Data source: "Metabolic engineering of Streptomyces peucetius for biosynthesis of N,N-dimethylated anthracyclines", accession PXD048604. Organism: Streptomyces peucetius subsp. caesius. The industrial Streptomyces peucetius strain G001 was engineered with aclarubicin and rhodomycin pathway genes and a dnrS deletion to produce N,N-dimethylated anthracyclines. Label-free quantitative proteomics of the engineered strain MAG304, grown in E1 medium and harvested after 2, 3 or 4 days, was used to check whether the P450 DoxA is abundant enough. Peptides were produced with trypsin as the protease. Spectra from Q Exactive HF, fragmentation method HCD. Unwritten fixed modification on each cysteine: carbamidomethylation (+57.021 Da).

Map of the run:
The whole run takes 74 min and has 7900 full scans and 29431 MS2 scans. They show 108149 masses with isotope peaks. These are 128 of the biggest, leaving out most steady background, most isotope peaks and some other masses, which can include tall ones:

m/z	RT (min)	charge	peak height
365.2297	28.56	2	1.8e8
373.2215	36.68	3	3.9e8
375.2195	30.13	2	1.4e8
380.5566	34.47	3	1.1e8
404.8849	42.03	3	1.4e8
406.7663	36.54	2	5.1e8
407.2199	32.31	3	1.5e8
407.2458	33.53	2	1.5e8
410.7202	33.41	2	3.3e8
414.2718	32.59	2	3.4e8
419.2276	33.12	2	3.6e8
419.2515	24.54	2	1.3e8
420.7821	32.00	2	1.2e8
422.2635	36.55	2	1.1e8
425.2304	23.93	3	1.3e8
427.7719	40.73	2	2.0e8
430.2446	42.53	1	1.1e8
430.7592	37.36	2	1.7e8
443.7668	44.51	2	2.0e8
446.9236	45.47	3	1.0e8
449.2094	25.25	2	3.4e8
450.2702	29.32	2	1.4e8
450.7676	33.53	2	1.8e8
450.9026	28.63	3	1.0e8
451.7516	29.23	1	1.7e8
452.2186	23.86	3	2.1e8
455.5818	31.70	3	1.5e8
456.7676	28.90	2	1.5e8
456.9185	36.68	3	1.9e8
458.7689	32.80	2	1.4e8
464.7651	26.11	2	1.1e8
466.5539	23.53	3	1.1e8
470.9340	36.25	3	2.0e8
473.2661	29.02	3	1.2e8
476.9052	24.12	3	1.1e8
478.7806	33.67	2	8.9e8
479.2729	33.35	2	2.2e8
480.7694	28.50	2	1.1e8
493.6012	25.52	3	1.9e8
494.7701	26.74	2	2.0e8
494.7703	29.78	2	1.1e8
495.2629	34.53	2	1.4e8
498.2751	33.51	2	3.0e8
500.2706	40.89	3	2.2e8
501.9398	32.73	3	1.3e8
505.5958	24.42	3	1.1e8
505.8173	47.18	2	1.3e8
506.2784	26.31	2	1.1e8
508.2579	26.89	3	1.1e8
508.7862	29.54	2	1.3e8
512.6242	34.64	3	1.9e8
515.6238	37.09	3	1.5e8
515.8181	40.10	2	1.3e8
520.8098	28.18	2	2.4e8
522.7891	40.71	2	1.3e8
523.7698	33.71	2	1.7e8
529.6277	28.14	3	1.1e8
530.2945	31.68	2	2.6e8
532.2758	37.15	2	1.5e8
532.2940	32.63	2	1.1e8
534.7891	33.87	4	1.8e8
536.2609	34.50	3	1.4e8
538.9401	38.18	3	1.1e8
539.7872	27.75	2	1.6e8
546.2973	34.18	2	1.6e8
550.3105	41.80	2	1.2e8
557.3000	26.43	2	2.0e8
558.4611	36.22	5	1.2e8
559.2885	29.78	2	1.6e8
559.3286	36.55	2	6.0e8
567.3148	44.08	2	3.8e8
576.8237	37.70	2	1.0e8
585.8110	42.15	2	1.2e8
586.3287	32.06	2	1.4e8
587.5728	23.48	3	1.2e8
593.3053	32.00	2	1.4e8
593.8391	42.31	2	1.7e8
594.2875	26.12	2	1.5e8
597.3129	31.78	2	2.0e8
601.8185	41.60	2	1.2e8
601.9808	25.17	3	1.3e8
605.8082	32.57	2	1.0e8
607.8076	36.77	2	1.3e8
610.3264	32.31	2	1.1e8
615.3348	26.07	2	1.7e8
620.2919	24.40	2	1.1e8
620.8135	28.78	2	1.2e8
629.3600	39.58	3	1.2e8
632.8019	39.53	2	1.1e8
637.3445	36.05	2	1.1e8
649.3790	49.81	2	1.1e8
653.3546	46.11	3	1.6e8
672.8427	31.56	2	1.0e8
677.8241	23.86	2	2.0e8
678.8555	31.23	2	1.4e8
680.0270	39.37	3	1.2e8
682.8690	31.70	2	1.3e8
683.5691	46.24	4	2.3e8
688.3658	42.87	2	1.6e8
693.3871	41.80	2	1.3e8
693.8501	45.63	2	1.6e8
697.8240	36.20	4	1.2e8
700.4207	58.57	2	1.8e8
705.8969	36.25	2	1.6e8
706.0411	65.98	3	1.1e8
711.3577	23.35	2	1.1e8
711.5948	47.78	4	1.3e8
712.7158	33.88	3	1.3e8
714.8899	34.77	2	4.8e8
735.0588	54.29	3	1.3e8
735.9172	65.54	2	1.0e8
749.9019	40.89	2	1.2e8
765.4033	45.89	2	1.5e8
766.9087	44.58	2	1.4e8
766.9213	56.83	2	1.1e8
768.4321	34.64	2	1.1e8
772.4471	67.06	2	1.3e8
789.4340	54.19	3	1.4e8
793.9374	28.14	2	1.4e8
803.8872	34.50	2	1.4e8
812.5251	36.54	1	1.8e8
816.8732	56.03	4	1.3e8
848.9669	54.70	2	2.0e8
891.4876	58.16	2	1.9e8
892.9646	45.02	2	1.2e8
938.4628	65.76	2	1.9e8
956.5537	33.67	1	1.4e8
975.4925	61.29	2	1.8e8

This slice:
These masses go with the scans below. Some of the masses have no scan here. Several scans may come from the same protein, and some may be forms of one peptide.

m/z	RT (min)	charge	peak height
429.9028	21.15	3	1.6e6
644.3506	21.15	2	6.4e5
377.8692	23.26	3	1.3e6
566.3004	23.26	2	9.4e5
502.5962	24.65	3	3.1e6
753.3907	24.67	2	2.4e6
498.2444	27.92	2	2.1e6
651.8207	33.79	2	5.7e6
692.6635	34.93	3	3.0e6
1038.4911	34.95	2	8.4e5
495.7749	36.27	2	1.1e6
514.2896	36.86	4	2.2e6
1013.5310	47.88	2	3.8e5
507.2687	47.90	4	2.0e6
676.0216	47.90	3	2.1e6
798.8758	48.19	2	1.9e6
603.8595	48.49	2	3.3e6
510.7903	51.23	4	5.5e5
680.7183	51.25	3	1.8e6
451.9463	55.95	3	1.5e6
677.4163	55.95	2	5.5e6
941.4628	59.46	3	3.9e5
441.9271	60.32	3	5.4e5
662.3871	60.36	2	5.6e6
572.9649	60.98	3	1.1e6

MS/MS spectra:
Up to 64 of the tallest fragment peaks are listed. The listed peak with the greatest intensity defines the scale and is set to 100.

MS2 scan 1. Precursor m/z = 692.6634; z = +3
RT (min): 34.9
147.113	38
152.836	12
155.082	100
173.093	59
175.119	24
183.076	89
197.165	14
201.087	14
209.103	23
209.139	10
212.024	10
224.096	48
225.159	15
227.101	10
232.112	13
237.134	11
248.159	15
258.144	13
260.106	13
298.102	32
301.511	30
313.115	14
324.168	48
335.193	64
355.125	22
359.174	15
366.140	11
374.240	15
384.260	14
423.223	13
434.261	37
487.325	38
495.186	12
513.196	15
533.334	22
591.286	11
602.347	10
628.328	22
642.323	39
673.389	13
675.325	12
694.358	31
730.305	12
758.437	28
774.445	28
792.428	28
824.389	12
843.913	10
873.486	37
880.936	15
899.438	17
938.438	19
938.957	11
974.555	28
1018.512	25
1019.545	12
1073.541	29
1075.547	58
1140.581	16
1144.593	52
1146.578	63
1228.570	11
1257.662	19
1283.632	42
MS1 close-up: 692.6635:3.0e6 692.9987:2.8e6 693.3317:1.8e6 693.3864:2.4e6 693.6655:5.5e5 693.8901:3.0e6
Peptide: EADGGTYVHAGPEVCVVSTK
Match probability: 0.99
Source protein: Glutamine--fructose-6-phosphate aminotransferase [isomerizing] (glmS, A0ABY6I5J6)
Fragment annotation: 155.08: internal GP, 183.08: b_2-18, 335.19: y_3, 1146.58: y_11, 173.09: a_2, 1075.55: y_10, 1283.63: y_12, 642.32: y_12^2, 147.11: y_1, 434.26: y_4, 298.10: b_3-18, 792.43: y_7, 1018.51: y_9, 209.10: internal HA, 533.33: y_5, 355.13: b_4-18, 938.44: y_18^2, 359.17: internal VCV, 248.16: y_2, 880.94: y_17^2, 513.20: b_6-18, 201.09: b_2, 232.11: internal VC-28, 260.11: internal VC, 237.13: internal VH, 227.10: internal PE, 843.91: y_16-17^2, 209.14: internal VH-28

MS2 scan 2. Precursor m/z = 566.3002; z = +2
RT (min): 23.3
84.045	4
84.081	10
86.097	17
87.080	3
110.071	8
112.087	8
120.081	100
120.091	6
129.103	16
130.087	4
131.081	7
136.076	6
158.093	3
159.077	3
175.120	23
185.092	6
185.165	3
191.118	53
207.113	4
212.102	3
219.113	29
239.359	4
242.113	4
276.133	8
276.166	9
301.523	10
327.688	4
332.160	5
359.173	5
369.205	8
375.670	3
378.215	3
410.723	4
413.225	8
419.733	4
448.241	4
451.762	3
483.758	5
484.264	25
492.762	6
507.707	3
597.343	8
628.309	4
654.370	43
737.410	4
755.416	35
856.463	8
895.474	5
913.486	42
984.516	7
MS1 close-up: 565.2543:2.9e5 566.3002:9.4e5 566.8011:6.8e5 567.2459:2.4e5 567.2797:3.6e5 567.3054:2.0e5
Peptide: FAGTTGIAHTR
Match probability: 0.99
Source protein: Glutamine--fructose-6-phosphate aminotransferase [isomerizing] (glmS, A0ABY6I5J6)
Fragment annotation: 120.08: F immonium, 191.12: a_2, 654.37: y_6, 913.49: y_9, 755.42: y_7, 219.11: b_2, 484.26: y_4, 175.12: y_1, 86.10: L/I immonium, 276.17: y_2, 856.46: y_8, 413.23: y_3, 597.34: y_5, 276.13: b_3, 112.09: R-17 immonium, 110.07: H immonium, 369.21: y_7-18^2, 984.52: y_10, 131.08: internal GT-28, 492.76: y_10^2, 895.47: y_9-18, 359.17: b_4-18, 483.76: y_10-18^2, 448.24: y_9-18^2, 737.41: y_7-18, 327.69: y_6^2, 419.73: y_8-18^2, 159.08: internal GT, 378.22: y_7^2, 158.09: y_1-17

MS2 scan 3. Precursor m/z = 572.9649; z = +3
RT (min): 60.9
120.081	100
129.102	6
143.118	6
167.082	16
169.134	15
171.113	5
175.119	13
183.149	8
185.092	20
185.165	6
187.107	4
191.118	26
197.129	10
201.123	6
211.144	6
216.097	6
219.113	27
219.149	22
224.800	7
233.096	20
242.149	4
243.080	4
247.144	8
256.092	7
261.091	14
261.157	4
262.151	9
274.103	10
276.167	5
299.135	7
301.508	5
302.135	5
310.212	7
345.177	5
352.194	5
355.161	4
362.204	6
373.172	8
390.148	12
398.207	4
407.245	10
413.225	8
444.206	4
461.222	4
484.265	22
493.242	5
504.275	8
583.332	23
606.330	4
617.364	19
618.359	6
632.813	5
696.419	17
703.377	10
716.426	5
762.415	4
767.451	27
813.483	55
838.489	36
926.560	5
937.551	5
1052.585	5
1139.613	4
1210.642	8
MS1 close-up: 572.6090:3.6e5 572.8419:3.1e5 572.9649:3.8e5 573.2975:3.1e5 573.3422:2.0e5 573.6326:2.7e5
Peptide: EMFVASDVAALVAHTR
Match probability: 0.99
Source protein: Glutamine--fructose-6-phosphate aminotransferase [isomerizing] (glmS, A0ABY6I5J6)
Fragment annotation: 120.08: F immonium, 838.49: y_8, 767.45: y_7, 583.33: y_5, 484.27: y_4, 219.15: internal FV-28, 233.10: a_2, 696.42: y_6, 261.09: b_2, 175.12: y_1, 390.15: b_3-18, 274.10: internal ASD, 413.23: y_3, 373.17: internal VASD, 247.14: internal FV, 1210.64: y_12, 256.09: internal ASD-18, 143.12: internal VA-28, 1052.59: y_10, 937.55: y_9, 171.11: internal VA, 276.17: y_2, 302.14: internal SDV, 242.15: internal VAA, 243.08: b_2-18, 1139.61: y_11

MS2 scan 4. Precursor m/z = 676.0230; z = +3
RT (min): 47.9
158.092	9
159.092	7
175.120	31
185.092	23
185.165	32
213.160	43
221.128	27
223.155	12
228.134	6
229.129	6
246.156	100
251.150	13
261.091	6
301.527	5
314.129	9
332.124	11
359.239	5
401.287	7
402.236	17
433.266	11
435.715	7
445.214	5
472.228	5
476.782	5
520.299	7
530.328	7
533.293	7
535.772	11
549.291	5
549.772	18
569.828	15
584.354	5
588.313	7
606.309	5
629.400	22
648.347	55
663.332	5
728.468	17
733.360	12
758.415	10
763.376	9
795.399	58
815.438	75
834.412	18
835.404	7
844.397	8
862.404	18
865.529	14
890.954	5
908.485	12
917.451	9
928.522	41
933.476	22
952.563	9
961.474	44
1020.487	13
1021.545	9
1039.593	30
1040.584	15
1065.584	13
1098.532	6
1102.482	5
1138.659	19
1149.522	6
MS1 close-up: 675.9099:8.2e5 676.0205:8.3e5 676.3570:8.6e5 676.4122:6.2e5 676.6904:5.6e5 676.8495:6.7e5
Peptide: IDDRFNTVHLGGLNLDAR
Match probability: 0.99
Source protein: Glutamine--fructose-6-phosphate aminotransferase [isomerizing] (glmS, A0ABY6I5J6)
Fragment annotation: 246.16: y_2, 815.44: y_8, 961.47: b_8, 928.52: y_9, 175.12: y_1, 933.48: a_8, 834.41: a_7, 549.77: b_9^2, 862.40: b_7, 1065.58: y_10, 758.42: y_7, 158.09: y_1-17, 844.40: b_7-18, 588.31: y_5, 533.29: y_10^2, 228.13: internal LGG, 1098.53: b_9, 229.13: y_2-17, 890.95: b_16^2, 606.31: b_10^2, 663.33: b_12^2
Another precursor seems to contribute: VLVSSHVVELLR/2 at m/z 675.91, with 213.16: b_2, 401.29: y_3, 530.33: y_4, 629.40: y_5, 728.47: y_6, 865.53: y_7, 952.56: y_8, 1039.59: y_9, 1138.66: y_10

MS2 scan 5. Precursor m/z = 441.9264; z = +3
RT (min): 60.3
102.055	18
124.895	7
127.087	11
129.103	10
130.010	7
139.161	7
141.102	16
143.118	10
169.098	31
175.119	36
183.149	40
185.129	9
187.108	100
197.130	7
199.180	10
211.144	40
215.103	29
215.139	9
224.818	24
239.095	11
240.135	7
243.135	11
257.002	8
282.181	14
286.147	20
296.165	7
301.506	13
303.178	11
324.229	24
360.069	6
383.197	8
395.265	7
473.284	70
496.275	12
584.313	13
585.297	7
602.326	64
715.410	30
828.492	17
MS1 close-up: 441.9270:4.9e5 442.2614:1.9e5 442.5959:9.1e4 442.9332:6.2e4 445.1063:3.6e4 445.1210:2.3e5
Peptide: DVAPLLLEGLQR
Match probability: 0.99
Source protein: Glutamine--fructose-6-phosphate aminotransferase [isomerizing] (glmS, A0ABY6I5J6)
Fragment annotation: 187.11: a_2, 473.28: y_4, 602.33: y_5, 211.14: internal PL, 183.15: internal PL-28, 175.12: y_1, 169.10: internal AP, 715.41: y_6, 215.10: b_2, 324.23: internal PLL, 286.15: y_2-17, 102.06: E immonium, 828.49: y_7, 141.10: internal AP-28, 282.18: internal APL, 584.31: y_5-18, 496.28: b_5, 243.14: internal LE, 303.18: y_2, 215.14: internal LE-28, 383.20: b_4, 585.30: y_5-17, 395.27: internal APLL

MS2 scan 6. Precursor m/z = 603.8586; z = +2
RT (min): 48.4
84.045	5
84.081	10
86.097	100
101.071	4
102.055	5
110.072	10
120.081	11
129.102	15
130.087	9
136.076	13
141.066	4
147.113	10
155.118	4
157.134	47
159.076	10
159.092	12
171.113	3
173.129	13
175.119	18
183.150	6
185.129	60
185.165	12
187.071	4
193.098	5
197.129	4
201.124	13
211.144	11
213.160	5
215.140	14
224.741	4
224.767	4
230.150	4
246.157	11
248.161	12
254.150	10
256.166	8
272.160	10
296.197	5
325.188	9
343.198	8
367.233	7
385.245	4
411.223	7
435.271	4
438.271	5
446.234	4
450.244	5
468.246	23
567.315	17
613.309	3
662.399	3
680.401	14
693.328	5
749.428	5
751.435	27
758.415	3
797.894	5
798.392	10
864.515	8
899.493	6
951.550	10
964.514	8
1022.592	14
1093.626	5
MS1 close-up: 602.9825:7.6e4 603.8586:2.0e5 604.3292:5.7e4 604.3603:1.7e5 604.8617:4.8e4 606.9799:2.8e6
Peptide: LAASLALVGYTK
Match probability: 0.99
Fragment annotation: 86.10: L/I immonium, 185.13: b_2, 157.13: a_2, 751.44: y_7, 468.25: y_4, 567.32: y_5, 129.10: y_1-18, 1022.59: y_10, 680.40: y_6, 136.08: Y immonium, 173.13: internal SL-28, 201.12: internal SL, 248.16: y_2, 185.17: internal LV-28, 951.55: y_9, 159.08: internal AS, 254.15: internal ASL-18, 272.16: internal ASL, 147.11: y_1, 84.08: K-17 immonium, 325.19: b_4-18, 130.09: y_1-17, 343.20: b_4, 256.17: b_3, 864.52: y_8, 411.22: y_3, 1093.63: y_11, 213.16: internal LV, 438.27: b_5-18, 141.07: internal AS-18, 230.15: y_2-18, 385.25: internal SLAL

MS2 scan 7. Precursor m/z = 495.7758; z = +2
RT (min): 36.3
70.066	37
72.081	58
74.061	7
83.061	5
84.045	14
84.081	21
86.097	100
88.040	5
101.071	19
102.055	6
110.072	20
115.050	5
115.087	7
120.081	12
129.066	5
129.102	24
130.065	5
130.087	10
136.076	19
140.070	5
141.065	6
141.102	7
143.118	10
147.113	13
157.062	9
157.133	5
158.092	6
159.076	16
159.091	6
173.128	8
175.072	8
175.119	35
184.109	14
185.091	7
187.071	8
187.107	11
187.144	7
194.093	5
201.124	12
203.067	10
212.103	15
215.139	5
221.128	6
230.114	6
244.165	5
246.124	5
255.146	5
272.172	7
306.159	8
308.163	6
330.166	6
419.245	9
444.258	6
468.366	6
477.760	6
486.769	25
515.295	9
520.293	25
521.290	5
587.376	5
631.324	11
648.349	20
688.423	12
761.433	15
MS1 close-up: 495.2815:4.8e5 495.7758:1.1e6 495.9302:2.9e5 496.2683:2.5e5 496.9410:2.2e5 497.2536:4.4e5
Peptide: QTLQTLMR
Match probability: 0.99
Fragment annotation: 86.10: L/I immonium, 175.12: y_1, 486.77: precursor-18^2, 520.29: y_4, 648.35: y_5, 101.07: a_1, 761.43: y_6, 212.10: b_2-18, 84.05: Q-17 immonium, 631.32: y_5-17, 419.25: y_3, 306.16: y_2, 74.06: T immonium, 230.11: b_2, 158.09: y_1-17

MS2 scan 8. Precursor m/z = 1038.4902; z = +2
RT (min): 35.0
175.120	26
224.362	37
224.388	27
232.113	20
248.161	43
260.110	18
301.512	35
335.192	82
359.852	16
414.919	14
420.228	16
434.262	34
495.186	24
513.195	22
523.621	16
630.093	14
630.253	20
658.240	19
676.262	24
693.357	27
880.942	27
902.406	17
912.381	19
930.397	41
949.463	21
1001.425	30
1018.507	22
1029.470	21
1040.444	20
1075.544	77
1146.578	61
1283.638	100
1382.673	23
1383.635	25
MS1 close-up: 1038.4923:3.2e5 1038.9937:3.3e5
The same neutral mass as scan 1, at another charge and at about the same time. Shared peaks include that scan's y_2, y_3, y_4, y_9, y_10, y_11, y_12 and y_17^2.
Peptide: EADGGTYVHAGPEVCVVSTK
Match probability: 0.90
Source protein: Glutamine--fructose-6-phosphate aminotransferase [isomerizing] (glmS, A0ABY6I5J6)
Fragment annotation: 1283.64: y_12, 335.19: y_3, 1075.54: y_10, 1146.58: y_11, 248.16: y_2, 930.40: b_9, 434.26: y_4, 1001.43: b_10, 693.36: y_6, 880.94: y_17^2, 1383.64: b_14, 676.26: b_7-18, 1018.51: y_9, 513.20: b_6-18, 1029.47: precursor-18^2, 1040.44: b_11-18, 912.38: b_9-18

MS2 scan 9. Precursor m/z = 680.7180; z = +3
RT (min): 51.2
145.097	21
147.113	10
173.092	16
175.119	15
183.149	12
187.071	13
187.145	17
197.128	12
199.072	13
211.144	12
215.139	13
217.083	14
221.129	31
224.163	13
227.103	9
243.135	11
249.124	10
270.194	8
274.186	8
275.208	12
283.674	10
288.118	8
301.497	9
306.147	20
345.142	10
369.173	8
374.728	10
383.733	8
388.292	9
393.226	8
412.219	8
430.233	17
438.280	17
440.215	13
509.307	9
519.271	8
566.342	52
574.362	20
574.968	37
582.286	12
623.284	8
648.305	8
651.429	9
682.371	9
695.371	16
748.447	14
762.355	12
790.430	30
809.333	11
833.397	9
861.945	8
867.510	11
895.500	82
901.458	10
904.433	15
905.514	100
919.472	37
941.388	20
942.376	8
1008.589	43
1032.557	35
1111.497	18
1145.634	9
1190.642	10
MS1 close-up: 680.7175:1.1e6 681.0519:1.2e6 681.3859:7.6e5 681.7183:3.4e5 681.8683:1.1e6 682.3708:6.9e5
Peptide: RLPAQISEILESEGEIKK
Match probability: 0.99
Source protein: Glutamine--fructose-6-phosphate aminotransferase [isomerizing] (glmS, A0ABY6I5J6)
Fragment annotation: 895.50: b_8, 566.34: b_5, 1008.59: b_9, 919.47: y_8, 1032.56: y_9, 790.43: y_7, 574.36: y_5, 438.28: b_4, 175.12: b_3-18^2, 748.45: b_7-18, 275.21: y_2, 867.51: a_8, 901.46: y_8-18, 283.67: b_5^2, 147.11: y_1, 374.73: b_7-18^2, 388.29: y_3, 1145.63: y_10, 383.73: b_7^2, 270.19: b_2

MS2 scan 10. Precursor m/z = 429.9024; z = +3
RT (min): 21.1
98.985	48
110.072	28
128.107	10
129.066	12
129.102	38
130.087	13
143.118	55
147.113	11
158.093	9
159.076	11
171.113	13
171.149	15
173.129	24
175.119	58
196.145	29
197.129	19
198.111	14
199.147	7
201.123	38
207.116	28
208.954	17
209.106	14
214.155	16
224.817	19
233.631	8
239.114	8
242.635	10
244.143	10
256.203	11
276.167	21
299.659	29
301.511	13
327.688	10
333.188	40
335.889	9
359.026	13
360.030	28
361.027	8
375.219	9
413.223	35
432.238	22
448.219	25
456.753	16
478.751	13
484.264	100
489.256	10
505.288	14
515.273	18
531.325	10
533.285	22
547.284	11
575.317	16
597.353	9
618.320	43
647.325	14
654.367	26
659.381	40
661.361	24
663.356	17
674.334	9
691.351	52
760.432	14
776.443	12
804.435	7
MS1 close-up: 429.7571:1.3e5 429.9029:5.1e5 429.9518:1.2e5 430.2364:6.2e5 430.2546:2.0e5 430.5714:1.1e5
Compared with scan 2, the neutral mass is about 156.10 Da heavier. Shared peaks include scan 2's y_1, y_2, y_3, y_4, y_5, y_6 and y_6^2. Shifted by that mass: scan 2's b_2 to 375.22 (b_3 here), b_3 to 432.24 (b_4 here).
Peptide: RFAGTTGIAHTR
Match probability: 0.99
Source protein: Glutamine--fructose-6-phosphate aminotransferase [isomerizing] (glmS, A0ABY6I5J6)
Fragment annotation: 484.26: y_4, 175.12: y_1, 691.35: b_7, 413.22: y_3, 110.07: H immonium, 207.12: y_3^2, 654.37: y_6, 533.29: b_5, 432.24: b_4, 276.17: y_2, 515.27: b_5-18, 663.36: a_7, 505.29: a_5, 198.11: y_3-18^2, 776.44: a_8, 327.69: y_6^2, 242.64: y_4^2, 158.09: y_1-17, 674.33: b_7-17, 597.35: y_5, 375.22: b_3, 233.63: y_4-18^2, 804.44: b_8

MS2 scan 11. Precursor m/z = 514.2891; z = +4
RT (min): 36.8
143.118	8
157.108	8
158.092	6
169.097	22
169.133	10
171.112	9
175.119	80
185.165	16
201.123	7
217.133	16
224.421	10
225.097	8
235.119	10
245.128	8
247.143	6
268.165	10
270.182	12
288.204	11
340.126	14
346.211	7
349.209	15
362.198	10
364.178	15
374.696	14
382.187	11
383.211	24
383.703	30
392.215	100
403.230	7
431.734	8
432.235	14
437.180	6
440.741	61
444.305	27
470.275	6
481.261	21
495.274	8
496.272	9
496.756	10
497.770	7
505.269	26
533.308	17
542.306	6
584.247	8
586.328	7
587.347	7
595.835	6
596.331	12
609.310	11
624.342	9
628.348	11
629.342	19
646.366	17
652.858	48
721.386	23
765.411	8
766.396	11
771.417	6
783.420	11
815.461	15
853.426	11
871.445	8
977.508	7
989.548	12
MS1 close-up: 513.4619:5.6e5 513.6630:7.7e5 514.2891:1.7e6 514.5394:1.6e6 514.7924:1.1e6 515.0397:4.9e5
Peptide: PAVVFVHGGPVPAEARPTPR
Match probability: 0.99
Fragment annotation: 175.12: y_1, 440.74: y_8-17^2, 652.86: y_13^2, 721.39: y_14^2, 169.10: b_2, 481.26: b_10^2, 629.34: y_18^3, 349.21: y_6^2, 596.33: y_17^3, 270.18: internal AVV, 268.17: b_3, 624.34: y_12^2, 157.11: y_1-18, 497.77: y_9^2, 346.21: internal VVF, 977.51: y_9-17, 595.84: y_11^2, 158.09: y_1-17, 470.28: y_4

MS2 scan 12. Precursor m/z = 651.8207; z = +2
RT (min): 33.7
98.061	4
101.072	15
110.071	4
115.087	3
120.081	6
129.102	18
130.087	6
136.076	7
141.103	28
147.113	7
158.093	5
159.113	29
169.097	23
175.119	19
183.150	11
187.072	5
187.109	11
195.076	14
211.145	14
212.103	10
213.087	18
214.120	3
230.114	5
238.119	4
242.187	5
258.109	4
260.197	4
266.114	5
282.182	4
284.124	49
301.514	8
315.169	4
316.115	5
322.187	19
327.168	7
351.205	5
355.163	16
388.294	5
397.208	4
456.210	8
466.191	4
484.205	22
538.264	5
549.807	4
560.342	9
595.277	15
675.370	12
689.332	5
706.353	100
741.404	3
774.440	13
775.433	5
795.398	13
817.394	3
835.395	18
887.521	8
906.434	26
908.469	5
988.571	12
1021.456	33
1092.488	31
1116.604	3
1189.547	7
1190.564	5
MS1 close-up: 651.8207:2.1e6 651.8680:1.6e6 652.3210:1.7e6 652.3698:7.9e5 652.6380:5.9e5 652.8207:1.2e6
Peptide: IPADAEPASEFR
Match probability: 0.99
Source protein: Glutamine--fructose-6-phosphate aminotransferase [isomerizing] (glmS, A0ABY6I5J6)
Fragment annotation: 706.35: y_6, 284.12: internal PAD, 1021.46: y_9, 1092.49: y_10, 141.10: internal PA-28, 906.43: y_8, 169.10: internal PA, 484.21: internal PADAE, 175.12: y_1, 322.19: y_2, 835.40: y_7, 355.16: internal PADA, 595.28: y_11^2, 211.15: b_2, 183.15: a_2, 1189.55: y_11, 120.08: F immonium, 689.33: y_6-17, 316.12: internal DAE, 158.09: y_1-17, 187.07: internal AD, 538.26: y_4, 397.21: b_4, 258.11: internal ADA, 282.18: b_3, 817.39: y_7-18
Another precursor seems to contribute: SVQTLVDGDKLK/2 at m/z 651.87, with 147.11: y_1, 187.11: b_2, 260.20: y_2, 388.29: y_3, 560.34: y_5, 675.37: y_6, 774.44: y_7, 887.52: y_8, 988.57: y_9

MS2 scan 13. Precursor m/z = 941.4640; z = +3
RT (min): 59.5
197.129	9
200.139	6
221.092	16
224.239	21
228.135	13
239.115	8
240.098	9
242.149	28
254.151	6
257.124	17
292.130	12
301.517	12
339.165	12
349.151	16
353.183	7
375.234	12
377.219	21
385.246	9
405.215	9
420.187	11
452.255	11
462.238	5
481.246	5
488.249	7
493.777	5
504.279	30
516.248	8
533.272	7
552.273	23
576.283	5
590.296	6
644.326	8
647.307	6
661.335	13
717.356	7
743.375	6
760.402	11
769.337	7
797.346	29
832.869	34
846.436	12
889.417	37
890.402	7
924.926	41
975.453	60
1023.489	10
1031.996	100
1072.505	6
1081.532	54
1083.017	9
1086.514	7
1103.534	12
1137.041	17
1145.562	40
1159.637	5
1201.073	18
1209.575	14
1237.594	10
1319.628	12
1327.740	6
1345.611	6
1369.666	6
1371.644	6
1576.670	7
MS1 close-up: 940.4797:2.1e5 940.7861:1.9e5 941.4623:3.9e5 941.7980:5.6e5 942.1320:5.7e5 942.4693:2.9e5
Peptide: ALGYQQVLTALAGGCTDQEARDETVR
Match probability: 0.99
Fragment annotation: 1032.00: y_19^2, 975.45: y_18^2, 1081.53: y_20^2, 924.93: y_17^2, 1145.56: y_21^2, 889.42: y_16^2, 832.87: y_15^2, 504.28: y_4, 797.35: y_14^2, 242.15: b_3, 552.27: y_9^2, 377.22: a_4, 1201.07: y_22-17^2, 257.12: internal QQ, 1137.04: y_21-17^2, 221.09: internal GY, 349.15: internal GYQ, 1209.58: y_22^2, 228.14: internal QV, 661.34: b_6, 375.23: y_3, 292.13: internal YQ, 1103.53: y_9, 846.44: y_7, 1319.63: y_11, 420.19: internal YQQ, 760.40: b_7, 1023.49: y_19-17^2, 385.25: internal VLTA, 405.22: b_4, 516.25: b_5-17, 1086.51: y_9-17, 488.25: y_8^2, 533.27: b_5, 1576.67: y_14-17, 743.38: b_7-17, 200.14: internal QV-28, 1072.51: y_20-18^2, 462.24: internal LGYQ

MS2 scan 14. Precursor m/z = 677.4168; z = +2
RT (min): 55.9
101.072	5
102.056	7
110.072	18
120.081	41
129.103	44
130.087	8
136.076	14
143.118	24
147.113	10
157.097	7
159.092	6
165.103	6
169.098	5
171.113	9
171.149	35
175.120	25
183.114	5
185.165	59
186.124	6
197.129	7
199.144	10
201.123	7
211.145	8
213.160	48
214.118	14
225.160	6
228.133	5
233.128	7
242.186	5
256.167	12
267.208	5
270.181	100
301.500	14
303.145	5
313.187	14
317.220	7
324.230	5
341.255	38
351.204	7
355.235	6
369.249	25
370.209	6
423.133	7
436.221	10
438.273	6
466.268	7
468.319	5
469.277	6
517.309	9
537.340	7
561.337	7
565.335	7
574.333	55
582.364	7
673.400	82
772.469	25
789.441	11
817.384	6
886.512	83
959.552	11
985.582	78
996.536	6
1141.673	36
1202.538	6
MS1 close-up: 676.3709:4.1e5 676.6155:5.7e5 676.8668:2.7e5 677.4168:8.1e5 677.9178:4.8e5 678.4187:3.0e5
Peptide: VLGVVNVVGSAIAR
Match probability: 0.99
Source protein: Glutamine--fructose-6-phosphate aminotransferase [isomerizing] (glmS, A0ABY6I5J6)
Fragment annotation: 270.18: b_3, 886.51: y_9, 673.40: y_7, 985.58: y_10, 185.17: a_2, 574.33: y_6, 213.16: b_2, 129.10: internal GV-28, 341.26: a_4, 1141.67: y_12, 171.15: internal VV-28, 369.25: b_4, 772.47: y_8, 175.12: y_1, 143.12: internal LG-28, 214.12: internal VN, 313.19: internal VVN, 256.17: internal GVV, 199.14: internal VV, 517.31: y_5, 171.11: internal LG, 565.34: b_6-17, 157.10: internal GV, 582.36: b_6, 370.21: internal GVVN, 186.12: internal VN-28, 242.19: a_3, 468.32: b_5

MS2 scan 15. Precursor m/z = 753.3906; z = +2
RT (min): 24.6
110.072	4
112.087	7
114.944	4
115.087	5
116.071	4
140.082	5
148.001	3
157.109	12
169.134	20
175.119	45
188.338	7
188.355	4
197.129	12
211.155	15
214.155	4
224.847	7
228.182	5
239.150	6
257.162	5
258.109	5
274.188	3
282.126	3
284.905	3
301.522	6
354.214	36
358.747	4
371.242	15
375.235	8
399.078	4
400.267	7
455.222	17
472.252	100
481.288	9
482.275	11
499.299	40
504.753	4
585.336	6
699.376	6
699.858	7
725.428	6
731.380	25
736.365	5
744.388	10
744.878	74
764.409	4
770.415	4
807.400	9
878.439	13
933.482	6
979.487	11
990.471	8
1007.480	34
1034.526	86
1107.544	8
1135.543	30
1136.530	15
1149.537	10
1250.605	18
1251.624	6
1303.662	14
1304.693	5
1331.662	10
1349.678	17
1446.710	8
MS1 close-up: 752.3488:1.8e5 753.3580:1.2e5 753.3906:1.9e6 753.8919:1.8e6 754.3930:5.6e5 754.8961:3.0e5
Peptide: RVTDTYAAEQPVR
Match probability: 0.99
Fragment annotation: 472.25: b_4, 1034.53: y_9, 744.88: precursor-17^2, 175.12: y_1, 499.30: y_4, 354.21: y_3-17, 1007.48: b_9, 1135.54: b_10, 169.13: internal PV-28, 1250.61: y_11, 1349.68: y_12, 455.22: b_4-17, 371.24: y_3, 1303.66: a_12, 878.44: b_8, 157.11: y_1-18, 197.13: internal PV, 979.49: a_9, 482.28: y_4-17, 1331.66: b_12, 744.39: precursor-18^2, 481.29: y_4-18, 807.40: b_7, 1107.54: a_10, 112.09: R-17 immonium, 699.38: y_6, 239.15: b_2-17, 933.48: y_8, 736.37: b_6, 257.16: y_2-17, 258.11: internal EQ, 228.18: a_2, 770.42: y_7, 274.19: y_2

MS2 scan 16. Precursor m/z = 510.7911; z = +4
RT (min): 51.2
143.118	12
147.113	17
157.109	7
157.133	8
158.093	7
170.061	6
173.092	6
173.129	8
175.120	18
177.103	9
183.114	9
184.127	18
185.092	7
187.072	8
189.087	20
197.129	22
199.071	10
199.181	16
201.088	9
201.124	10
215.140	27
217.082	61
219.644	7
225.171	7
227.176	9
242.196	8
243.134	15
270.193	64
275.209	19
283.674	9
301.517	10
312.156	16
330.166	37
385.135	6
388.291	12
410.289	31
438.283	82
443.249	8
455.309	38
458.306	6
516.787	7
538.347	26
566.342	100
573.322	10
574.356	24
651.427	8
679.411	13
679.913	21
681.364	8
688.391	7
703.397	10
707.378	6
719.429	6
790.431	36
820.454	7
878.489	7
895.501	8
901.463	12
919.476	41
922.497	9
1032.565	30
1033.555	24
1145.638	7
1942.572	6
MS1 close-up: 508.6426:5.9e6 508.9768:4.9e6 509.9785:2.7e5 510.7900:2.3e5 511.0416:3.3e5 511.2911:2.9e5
Same neutral mass as scan 9, in a different charge state and at about the same time. Recurring here: that scan's y_1, y_2, y_3, y_5, y_7, y_8, y_9 and y_10.
Peptide: RLPAQISEILESEGEIKK
Match probability: 0.99
Source protein: Glutamine--fructose-6-phosphate aminotransferase [isomerizing] (glmS, A0ABY6I5J6)
Fragment annotation: 566.34: b_5, 438.28: b_4, 270.19: b_2, 217.08: internal SE, 919.48: y_8, 330.17: internal ISE, 790.43: y_7, 410.29: a_4, 1032.57: y_9, 215.14: internal EI-28, 538.35: a_5, 574.36: y_5, 189.09: internal SE-28, 275.21: y_2, 184.13: b_3^2, 175.12: b_3-18^2, 147.11: y_1, 199.18: internal IL-28, 312.16: internal ISE-18, 243.13: internal EI, 388.29: y_3, 901.46: y_8-18, 201.12: internal IS, 703.40: y_6, 199.07: internal SE-18, 573.32: y_10^2, 183.11: internal IS-18, 283.67: b_5^2, 227.18: internal IL, 173.13: internal IS-28, 242.20: a_2, 187.07: internal EG, 681.36: y_12^2, 895.50: b_8, 443.25: internal ISEI, 1145.64: y_10, 516.79: y_9^2, 219.64: b_4^2

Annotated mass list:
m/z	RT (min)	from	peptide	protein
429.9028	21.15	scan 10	RFAGTTGIAHTR	glmS
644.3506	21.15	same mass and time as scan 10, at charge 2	RFAGTTGIAHTR	glmS
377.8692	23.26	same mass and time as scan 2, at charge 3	FAGTTGIAHTR	glmS
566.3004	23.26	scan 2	FAGTTGIAHTR	glmS
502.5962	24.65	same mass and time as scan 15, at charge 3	RVTDTYAAEQPVR	-
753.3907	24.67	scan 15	RVTDTYAAEQPVR	-
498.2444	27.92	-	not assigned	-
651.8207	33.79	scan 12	IPADAEPASEFR	glmS
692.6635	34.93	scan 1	EADGGTYVHAGPEVCVVSTK	glmS
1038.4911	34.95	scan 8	EADGGTYVHAGPEVCVVSTK	glmS
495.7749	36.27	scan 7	QTLQTLMR	-
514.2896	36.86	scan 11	PAVVFVHGGPVPAEARPTPR	-
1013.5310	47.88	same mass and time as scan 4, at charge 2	IDDRFNTVHLGGLNLDAR	glmS
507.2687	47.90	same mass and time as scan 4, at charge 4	IDDRFNTVHLGGLNLDAR	glmS
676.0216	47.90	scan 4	IDDRFNTVHLGGLNLDAR	glmS
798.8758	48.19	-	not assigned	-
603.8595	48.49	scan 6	LAASLALVGYTK	-
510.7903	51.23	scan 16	RLPAQISEILESEGEIKK	glmS
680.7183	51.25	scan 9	RLPAQISEILESEGEIKK	glmS
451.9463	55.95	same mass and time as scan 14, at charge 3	VLGVVNVVGSAIAR	glmS
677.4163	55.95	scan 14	VLGVVNVVGSAIAR	glmS
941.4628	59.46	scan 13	ALGYQQVLTALAGGCTDQEARDETVR	-
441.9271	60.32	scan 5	DVAPLLLEGLQR	glmS
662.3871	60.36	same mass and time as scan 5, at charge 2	DVAPLLLEGLQR	glmS
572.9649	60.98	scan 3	EMFVASDVAALVAHTR	glmS

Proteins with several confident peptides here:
- Scans 1, 2, 3, 4, 5, 8, 9, 10, 12, 14 and 16: 9 peptides of Glutamine--fructose-6-phosphate aminotransferase [isomerizing] (glmS, A0ABY6I5J6). These scans cover residues 12-23, 63-74, 187-202, 272-289, 322-333, 371-404 and 440-457 of its 605 residues.